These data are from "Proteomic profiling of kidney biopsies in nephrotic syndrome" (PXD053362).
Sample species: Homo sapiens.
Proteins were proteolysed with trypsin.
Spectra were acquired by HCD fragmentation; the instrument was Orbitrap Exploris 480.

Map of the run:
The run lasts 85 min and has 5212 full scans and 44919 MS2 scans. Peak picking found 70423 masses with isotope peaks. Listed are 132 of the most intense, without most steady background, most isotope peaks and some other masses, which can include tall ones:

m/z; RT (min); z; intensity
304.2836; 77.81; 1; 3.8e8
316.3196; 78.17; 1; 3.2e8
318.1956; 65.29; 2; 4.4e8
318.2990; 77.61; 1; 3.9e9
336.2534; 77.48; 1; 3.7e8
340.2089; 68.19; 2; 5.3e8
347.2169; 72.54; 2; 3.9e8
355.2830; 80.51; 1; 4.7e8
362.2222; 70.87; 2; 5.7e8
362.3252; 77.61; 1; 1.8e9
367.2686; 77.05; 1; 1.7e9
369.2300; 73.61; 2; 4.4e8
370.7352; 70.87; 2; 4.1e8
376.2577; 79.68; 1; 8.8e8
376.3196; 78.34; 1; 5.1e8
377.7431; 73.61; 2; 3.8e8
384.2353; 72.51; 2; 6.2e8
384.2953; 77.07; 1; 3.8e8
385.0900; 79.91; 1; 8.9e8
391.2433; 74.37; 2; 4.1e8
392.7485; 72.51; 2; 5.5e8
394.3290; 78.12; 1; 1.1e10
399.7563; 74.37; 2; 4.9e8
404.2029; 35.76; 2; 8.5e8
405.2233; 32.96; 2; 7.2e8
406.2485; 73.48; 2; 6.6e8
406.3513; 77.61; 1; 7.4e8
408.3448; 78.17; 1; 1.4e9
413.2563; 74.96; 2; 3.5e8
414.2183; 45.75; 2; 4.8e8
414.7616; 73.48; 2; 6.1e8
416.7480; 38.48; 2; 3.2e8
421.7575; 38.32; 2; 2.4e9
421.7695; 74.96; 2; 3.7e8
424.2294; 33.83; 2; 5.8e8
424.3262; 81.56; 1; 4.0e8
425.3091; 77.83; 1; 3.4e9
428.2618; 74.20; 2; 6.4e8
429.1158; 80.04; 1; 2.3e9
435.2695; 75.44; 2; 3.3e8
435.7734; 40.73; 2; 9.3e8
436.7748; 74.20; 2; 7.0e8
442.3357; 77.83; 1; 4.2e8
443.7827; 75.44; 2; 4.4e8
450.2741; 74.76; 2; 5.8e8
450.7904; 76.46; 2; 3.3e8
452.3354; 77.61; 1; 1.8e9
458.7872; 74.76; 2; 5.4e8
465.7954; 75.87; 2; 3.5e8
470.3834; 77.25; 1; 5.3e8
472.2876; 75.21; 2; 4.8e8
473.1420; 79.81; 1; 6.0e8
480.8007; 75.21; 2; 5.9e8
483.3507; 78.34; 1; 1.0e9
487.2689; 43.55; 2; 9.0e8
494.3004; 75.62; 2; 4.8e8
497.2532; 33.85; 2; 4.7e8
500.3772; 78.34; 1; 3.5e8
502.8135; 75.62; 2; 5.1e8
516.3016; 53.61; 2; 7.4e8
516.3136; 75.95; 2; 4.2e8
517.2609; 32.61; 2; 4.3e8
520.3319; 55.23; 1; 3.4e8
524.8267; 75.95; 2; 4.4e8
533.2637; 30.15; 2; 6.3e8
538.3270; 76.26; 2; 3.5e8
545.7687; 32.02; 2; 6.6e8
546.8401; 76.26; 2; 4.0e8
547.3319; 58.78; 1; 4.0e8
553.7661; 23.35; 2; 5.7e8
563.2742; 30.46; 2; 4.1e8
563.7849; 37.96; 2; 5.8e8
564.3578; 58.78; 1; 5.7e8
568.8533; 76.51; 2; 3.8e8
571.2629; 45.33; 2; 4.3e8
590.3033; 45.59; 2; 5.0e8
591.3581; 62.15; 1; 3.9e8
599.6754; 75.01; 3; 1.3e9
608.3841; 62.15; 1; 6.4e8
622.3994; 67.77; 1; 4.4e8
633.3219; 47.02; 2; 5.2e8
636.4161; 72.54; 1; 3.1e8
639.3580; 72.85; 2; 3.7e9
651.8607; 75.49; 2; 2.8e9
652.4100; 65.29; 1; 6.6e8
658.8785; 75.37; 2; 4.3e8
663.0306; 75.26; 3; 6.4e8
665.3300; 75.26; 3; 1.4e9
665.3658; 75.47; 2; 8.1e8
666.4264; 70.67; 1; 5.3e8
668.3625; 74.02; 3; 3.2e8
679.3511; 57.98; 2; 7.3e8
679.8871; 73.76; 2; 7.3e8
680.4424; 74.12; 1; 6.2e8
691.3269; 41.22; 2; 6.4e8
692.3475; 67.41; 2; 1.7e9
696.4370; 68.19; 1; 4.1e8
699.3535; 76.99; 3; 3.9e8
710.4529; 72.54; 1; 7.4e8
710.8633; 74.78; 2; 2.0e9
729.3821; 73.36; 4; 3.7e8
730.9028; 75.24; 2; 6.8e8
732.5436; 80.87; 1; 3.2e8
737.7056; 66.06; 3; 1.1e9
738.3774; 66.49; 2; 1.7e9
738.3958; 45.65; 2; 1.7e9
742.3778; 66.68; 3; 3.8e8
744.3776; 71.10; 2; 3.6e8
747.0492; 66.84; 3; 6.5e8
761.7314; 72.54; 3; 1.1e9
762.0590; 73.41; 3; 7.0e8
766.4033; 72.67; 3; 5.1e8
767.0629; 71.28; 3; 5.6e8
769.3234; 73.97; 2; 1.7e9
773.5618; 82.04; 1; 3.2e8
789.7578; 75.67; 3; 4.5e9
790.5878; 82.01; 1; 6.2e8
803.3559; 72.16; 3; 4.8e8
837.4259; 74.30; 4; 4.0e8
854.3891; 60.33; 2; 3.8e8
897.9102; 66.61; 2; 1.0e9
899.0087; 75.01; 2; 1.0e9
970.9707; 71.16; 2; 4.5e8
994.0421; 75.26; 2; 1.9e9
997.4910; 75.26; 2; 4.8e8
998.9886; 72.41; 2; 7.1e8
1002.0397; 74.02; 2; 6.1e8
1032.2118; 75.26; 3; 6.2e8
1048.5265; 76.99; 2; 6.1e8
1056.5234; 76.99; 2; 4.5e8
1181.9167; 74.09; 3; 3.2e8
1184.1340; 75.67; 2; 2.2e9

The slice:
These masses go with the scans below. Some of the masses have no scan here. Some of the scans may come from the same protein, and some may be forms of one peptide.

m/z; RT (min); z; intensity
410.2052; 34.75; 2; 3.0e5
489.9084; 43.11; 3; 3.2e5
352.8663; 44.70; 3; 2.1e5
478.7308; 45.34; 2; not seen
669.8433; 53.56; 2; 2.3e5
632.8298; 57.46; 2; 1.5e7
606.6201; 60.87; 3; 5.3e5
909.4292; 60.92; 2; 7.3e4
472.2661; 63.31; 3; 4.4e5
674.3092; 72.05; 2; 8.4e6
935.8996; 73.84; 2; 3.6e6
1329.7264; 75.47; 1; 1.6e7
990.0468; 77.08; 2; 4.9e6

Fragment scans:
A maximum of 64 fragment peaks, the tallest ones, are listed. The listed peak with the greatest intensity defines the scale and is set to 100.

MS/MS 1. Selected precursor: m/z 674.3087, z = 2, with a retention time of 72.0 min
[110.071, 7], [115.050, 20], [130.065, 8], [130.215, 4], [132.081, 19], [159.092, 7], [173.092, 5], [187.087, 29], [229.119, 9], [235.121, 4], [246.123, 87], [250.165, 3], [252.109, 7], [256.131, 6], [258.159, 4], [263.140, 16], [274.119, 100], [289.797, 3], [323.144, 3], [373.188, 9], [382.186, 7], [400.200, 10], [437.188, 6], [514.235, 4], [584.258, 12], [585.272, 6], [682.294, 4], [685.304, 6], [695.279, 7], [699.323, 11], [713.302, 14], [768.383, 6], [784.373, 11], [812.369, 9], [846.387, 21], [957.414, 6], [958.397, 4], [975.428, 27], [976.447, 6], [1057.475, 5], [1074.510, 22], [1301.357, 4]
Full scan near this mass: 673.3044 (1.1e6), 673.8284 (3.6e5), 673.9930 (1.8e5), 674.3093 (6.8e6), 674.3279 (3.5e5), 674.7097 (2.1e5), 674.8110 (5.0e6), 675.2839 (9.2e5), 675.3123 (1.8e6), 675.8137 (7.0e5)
Matched peaks: y2 263.140; y3 400.200; y4 514.235; y5 585.272; y6 699.323; y7 846.387; y8 975.428; y9 1074.510; b2 274.119; b3 373.188; y3-H2O 382.186; y6-NH3 682.294; y8-H2O 957.414; y8-NH3 958.397; y9-NH3 1057.475; a2 246.123; internal-VE 229.119; internal-HP 235.121; internal-NH 252.109; internal-NANH 437.188; immonium H 110.071; immonium W 159.092
Shortlist:
- SWVEFNANHPF (99%)
From: Serpin B12 (SERPINB12, Q96P63)

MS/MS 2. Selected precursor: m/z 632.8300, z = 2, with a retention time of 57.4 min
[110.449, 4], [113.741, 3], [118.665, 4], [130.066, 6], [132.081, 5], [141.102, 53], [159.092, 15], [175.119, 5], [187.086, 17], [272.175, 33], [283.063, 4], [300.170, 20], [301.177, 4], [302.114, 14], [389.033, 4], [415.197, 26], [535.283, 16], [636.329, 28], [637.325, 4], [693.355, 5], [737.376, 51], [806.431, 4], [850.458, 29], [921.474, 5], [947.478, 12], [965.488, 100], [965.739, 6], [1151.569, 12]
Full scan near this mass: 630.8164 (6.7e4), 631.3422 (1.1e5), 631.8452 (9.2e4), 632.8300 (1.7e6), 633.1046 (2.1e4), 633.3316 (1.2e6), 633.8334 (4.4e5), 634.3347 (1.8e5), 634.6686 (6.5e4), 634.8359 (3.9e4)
Matched peaks: y1 175.119; y5 535.283; y6 636.329; y7 737.376; y8 850.458; y9 965.488; y10 1151.569; b2 300.170; b3 415.197; y9-H2O 947.478; a2 272.175; internal-WD 302.114; immonium W 159.092
Shortlist:
- LWDLTTGTTTR (99%)
From: Small ribosomal subunit protein RACK1 (RACK1, P63244)

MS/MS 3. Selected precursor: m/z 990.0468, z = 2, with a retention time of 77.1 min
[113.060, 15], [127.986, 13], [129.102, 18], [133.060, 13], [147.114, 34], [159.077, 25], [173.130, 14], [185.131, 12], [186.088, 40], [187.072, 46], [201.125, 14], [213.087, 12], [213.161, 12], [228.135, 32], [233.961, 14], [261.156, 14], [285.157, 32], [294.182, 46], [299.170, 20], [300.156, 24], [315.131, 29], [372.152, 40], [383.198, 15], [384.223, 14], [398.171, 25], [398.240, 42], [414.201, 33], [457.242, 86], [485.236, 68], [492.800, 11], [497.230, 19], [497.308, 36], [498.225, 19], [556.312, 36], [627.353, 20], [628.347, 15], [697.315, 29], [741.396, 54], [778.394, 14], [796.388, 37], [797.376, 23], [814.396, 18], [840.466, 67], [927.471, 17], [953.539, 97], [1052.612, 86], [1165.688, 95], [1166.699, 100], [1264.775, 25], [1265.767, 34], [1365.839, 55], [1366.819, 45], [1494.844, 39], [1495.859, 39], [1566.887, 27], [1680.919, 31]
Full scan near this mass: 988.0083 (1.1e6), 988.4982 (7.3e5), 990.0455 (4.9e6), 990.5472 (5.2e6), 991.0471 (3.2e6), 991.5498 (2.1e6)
Matched peaks: y1 147.114; y2 294.182; y3 457.242; y4 556.312; y5 627.353; y6 741.396; y7 840.466; y8 953.539; y9 1052.612; y10 1165.688; y11 1264.775; y12 1365.839; y13 1494.844; b2 187.072; b3 300.156; b4 414.201; b5 485.236; b8 814.396; b9 927.471; y1-H2O 129.102; b7-H2O 697.315; b8-H2O 796.388; b8-NH3 797.376; a2 159.077; internal-TV-CO 173.130; internal-AI 185.131; internal-NA 186.088; internal-TV 201.125; internal-VL 213.161; internal-IN 228.135; internal-VNA 285.157; internal-AIN 299.170; internal-NAE 315.131; internal-VNAV 384.223; internal-LVNA 398.240; y10 M+1 1166.699; y13 M+1 1495.859
Shortlist:
- DAINAETVLVLVNAVYFK (99%)
From: Serpin B12 (SERPINB12, Q96P63)

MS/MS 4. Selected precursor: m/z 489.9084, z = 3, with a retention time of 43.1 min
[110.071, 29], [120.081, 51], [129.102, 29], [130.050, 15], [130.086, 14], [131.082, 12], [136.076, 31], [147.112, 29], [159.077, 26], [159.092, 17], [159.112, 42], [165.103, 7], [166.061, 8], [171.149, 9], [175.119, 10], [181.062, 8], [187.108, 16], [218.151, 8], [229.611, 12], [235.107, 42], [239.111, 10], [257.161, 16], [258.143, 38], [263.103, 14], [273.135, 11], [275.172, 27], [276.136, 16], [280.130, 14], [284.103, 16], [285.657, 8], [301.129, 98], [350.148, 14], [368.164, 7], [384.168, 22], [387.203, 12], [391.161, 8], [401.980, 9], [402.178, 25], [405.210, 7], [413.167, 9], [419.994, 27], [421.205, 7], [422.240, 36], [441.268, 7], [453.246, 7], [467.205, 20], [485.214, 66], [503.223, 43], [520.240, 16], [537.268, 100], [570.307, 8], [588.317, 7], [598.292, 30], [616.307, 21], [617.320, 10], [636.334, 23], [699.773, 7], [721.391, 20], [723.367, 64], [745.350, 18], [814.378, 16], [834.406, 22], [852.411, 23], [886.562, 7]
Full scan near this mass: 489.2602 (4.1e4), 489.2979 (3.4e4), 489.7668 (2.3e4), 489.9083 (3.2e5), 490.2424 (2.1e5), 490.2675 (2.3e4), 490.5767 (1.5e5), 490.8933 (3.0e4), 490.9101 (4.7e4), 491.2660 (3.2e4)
Matched peaks: y1 147.112; y2 275.172; y3 422.240; y4 537.268; y5 636.334; y6 723.367; y7 852.411; b2 301.129; b3 402.178; b4 503.223; b5 616.307; b6 745.350; y1-H2O 129.102; y1-NH3 130.086; y2-H2O 257.161; y2-NH3 258.143; y3-NH3 405.210; y4-NH3 520.240; y7-H2O 834.406; b3-H2O 384.168; b4-H2O 485.214; b5-H2O 598.292; b7-H2O 814.378; a2 273.135; a5 588.317; internal-SV-CO 159.112; internal-SV 187.108; internal-DF-CO 235.107; internal-DF 263.103; internal-FQ 276.136; internal-DFQ 391.161; internal-HTTI 453.246; immonium H 110.071; immonium F 120.081; immonium Y 136.076
Shortlist:
- YHTTIESVDFQK (99%)
From: Serpin B12 (SERPINB12, Q96P63)

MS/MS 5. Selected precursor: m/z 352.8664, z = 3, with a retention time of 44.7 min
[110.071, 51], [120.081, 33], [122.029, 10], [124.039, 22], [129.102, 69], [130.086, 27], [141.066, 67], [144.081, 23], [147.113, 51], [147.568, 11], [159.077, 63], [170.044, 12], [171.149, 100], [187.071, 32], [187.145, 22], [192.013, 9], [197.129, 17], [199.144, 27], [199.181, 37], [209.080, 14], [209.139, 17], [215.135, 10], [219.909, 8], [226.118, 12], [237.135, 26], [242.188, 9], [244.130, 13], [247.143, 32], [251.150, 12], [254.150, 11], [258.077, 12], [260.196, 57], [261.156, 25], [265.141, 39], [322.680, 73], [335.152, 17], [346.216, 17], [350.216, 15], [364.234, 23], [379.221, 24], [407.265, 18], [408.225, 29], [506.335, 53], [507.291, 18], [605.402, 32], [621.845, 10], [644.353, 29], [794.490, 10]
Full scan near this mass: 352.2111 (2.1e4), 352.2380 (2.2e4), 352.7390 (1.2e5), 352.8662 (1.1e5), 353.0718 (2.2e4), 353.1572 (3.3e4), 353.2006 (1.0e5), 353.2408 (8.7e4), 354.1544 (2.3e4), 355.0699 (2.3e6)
Matched peaks: y1 147.113; y2 261.156; y3 408.225; y4 507.291; y4²⁺ 254.150; y5 644.353; y5²⁺ 322.680; y6²⁺ 379.221; b2 187.071; y1-H2O 129.102; y1-NH3 130.086; y2-NH3 244.130; a2 159.077; internal-LIH 364.234; immonium H 110.071; immonium F 120.081
Shortlist:
- GELIHVFNK (99%)
From: Cytosolic 5'-nucleotidase 3A (NT5C3A, Q9H0P0)

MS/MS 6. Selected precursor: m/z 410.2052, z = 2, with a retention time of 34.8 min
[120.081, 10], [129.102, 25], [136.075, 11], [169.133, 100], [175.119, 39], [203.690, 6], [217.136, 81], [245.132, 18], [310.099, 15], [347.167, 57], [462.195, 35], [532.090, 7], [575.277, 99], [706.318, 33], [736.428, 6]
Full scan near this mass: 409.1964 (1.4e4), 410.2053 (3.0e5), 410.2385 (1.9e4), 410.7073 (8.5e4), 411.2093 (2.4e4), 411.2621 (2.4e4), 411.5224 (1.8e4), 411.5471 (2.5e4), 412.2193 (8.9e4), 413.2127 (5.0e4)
Matched peaks: y1 175.119; y3 347.167; y4 462.195; y5 575.277; y6 706.318; b2 245.132; a2 217.136
Shortlist:
- LMLDGDR (99%)
From: Plastin-3 (PLS3, P13797)

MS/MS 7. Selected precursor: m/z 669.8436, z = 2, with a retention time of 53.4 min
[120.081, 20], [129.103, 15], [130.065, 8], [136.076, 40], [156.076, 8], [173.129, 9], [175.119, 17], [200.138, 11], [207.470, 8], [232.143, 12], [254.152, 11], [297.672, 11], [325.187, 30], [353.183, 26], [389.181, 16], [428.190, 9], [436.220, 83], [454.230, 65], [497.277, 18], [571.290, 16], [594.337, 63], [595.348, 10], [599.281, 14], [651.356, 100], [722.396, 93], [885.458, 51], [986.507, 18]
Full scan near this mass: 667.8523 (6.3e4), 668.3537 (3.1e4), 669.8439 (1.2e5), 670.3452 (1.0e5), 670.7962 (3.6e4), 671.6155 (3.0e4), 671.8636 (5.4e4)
Matched peaks: y1 175.119; y2 232.143; y6 594.337; y7 651.356; y8 722.396; y9 885.458; y10 986.507; b4 353.183; b5 454.230; b5-H2O 436.220; b6-H2O 599.281; a4 325.187; internal-YAGP 389.181; immonium Y 136.076
Shortlist:
- (pyro)-QAGLTYAGPPPAGR (99%)
From: Cysteine-rich tail protein 1 (CYSRT1, A8MQ03)

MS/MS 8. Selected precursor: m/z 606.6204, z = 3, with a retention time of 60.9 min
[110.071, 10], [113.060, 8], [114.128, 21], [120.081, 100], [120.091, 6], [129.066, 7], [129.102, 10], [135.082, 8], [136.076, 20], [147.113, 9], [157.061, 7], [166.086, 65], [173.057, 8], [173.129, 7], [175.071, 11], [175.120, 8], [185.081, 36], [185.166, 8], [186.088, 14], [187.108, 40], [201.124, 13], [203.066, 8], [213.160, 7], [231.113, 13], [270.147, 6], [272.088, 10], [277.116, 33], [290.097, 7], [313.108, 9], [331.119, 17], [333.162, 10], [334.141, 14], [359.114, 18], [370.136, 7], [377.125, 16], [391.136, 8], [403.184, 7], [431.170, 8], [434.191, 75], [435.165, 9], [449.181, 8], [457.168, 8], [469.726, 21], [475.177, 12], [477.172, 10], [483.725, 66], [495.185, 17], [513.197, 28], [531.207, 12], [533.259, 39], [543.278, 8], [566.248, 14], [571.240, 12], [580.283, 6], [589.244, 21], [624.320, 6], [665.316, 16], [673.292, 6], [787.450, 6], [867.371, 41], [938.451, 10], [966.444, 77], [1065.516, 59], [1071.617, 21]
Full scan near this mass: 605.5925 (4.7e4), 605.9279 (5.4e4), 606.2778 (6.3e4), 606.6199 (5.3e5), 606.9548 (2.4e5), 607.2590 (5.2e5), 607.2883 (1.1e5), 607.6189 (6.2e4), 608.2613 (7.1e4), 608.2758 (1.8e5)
Matched peaks: y1 166.086; b5 566.248; b6 665.316; b6²⁺ 333.162; b8 867.371; b8²⁺ 434.191; b9 966.444; b9²⁺ 483.725; b10 1065.516; b10²⁺ 533.259; y2-NH3 277.116; y3-NH3 334.141; a9 938.451; internal-SS-H2O 157.061; internal-DG 173.057; internal-IS-CO 173.129; internal-SS 175.071; internal-VI-CO 185.166; internal-GQ 186.088; internal-VS 187.108; internal-IS 201.124; internal-SD 203.066; internal-VI 213.160; internal-SSD-H2O 272.088; internal-SSD 290.097; internal-ISSD 403.184; immonium H 110.071; immonium F 120.081
Shortlist:
- GHSHFVSDVVISSDGQF (90%)
From: Small ribosomal subunit protein RACK1 (RACK1, P63244)

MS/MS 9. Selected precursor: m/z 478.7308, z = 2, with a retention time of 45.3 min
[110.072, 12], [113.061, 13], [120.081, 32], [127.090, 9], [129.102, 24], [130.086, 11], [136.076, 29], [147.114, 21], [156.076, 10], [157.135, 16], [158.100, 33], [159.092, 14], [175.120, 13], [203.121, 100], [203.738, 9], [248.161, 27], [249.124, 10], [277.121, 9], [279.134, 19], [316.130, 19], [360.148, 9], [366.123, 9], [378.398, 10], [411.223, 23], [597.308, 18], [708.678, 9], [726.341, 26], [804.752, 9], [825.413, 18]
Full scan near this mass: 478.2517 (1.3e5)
Matched peaks: y1 147.114; y2 248.161; y3 411.223; y4 597.308; y5 726.341; y6 825.413; y1-H2O 129.102; y1-NH3 130.086; a2 203.121; internal-EW 316.130; immonium Y 136.076; immonium W 159.092
Shortlist:
- MVEWYTK (99%)
From: Cytosolic 5'-nucleotidase 3A (NT5C3A, Q9H0P0)

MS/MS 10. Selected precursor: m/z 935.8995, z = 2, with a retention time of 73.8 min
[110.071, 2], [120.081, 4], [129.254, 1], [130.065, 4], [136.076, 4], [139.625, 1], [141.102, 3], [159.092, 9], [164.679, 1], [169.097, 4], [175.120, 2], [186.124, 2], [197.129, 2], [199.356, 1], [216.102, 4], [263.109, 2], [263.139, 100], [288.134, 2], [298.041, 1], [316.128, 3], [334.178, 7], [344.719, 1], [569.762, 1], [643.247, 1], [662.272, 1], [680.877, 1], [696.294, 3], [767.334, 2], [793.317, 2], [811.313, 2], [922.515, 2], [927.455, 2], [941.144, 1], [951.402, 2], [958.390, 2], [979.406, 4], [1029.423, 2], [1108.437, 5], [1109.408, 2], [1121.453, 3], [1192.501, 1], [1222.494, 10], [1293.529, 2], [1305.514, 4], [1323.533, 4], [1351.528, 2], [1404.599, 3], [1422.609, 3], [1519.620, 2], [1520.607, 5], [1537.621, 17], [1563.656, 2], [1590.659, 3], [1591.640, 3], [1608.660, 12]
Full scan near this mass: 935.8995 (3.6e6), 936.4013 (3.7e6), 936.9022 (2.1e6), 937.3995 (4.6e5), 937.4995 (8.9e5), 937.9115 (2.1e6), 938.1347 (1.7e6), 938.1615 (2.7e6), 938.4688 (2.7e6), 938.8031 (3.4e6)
Matched peaks: y2 263.139; y3 334.178; b2 316.128; b7 979.406; b8 1108.437; b9 1222.494; b10 1323.533; b10²⁺ 662.272; b11 1422.609; b12 1537.621; b13 1608.660; b10-H2O 1305.514; b11-H2O 1404.599; b12-H2O 1519.620; b12-NH3 1520.607; b13-H2O 1590.659; b13-NH3 1591.640; a2 288.134; a7 951.402; internal-AP-CO 141.102; internal-AP 169.097; immonium H 110.071; immonium F 120.081; immonium Y 136.076; immonium W 159.092
Shortlist:
- WETYFDHENTVDAPF (99%)
From: Serpin B12 (SERPINB12, Q96P63)

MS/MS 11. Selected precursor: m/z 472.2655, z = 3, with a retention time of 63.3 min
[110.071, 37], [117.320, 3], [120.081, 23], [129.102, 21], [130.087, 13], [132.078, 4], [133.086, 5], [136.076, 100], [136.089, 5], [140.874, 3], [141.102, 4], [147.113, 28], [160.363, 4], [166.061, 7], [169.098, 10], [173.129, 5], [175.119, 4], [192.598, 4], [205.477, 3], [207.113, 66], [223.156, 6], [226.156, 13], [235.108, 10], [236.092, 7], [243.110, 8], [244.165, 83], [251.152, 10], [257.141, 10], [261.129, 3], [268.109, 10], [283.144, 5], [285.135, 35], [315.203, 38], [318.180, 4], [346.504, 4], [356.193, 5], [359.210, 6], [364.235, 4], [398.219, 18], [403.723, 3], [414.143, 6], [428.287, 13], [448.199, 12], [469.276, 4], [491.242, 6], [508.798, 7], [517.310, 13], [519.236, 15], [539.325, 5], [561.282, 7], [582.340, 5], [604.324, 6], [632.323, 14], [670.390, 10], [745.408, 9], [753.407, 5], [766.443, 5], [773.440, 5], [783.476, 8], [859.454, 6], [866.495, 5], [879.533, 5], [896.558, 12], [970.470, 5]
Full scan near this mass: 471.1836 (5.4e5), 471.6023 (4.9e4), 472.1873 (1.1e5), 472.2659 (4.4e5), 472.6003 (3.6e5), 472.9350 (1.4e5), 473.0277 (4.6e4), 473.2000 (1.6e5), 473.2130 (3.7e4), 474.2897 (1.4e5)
Matched peaks: y1 147.113; y2 244.165; y3 315.203; y4 428.287; y6 670.390; y7 783.476; y8 896.558; y9²⁺ 517.310; b2 235.108; b4 519.236; b5 632.323; b6 745.408; b7 859.454; y1-H2O 129.102; y1-NH3 130.087; y2-H2O 226.156; y5-NH3 539.325; y7-NH3 766.443; y8-NH3 879.533; y9-NH3²⁺ 508.798; y10-NH3²⁺ 582.340; b8-NH3 970.470; a2 207.113; a4 491.242; a5 604.324; internal-AP-CO 141.102; internal-AP 169.098; internal-HL-CO 223.156; internal-NQ 243.110; internal-HL 251.152; internal-FH-CO 257.141; internal-FH 285.135; internal-LNQ 356.193; internal-HLL 364.235; internal-FHL 398.219; internal-YFH 448.199; internal-LLNQ 469.276; internal-YFHL 561.282; immonium H 110.071; immonium F 120.081; immonium Y 136.076
Shortlist:
- AYFHLLNQIAPK (99%)
From: Plastin-3 (PLS3, P13797) (or a close relative)

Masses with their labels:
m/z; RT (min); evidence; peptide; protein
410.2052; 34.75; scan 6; LMLDGDR; PLS3
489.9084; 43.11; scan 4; YHTTIESVDFQK; SERPINB12
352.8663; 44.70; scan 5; GELIHVFNK; NT5C3A
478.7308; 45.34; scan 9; MVEWYTK; NT5C3A
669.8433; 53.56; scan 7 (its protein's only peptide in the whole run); (pyro)-QAGLTYAGPPPAGR; CYSRT1 (rests on one peptide)
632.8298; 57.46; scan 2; LWDLTTGTTTR; RACK1
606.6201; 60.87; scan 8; GHSHFVSDVVISSDGQF; RACK1
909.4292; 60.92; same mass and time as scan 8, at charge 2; GHSHFVSDVVISSDGQF; RACK1
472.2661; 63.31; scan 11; AYFHLLNQIAPK; PLS3 (or a close relative)
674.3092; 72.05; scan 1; SWVEFNANHPF; SERPINB12
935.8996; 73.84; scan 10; WETYFDHENTVDAPF; SERPINB12
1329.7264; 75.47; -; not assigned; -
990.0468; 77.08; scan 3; DAINAETVLVLVNAVYFK; SERPINB12

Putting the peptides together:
- Scans 1, 3, 4 and 10: 4 peptides of Serpin B12 (SERPINB12, Q96P63). These scans cover residues 138-149, 177-194, 197-211 and 374-384 of its 405 residues.
- Scans 2 and 8: 2 peptides of Small ribosomal subunit protein RACK1 (RACK1, P63244). These scans cover residues 61-77 and 89-99 of its 317 residues.
- Scans 5 and 9: 2 peptides of Cytosolic 5'-nucleotidase 3A (NT5C3A, Q9H0P0). These scans cover residues 149-155 and 244-252 of its 336 residues.
- Scans 6 and 11: 2 peptides of Plastin-3 (PLS3, P13797). These scans cover residues 60-66 and 301-312 of its 630 residues. 1 of the peptides could also come from a close relative.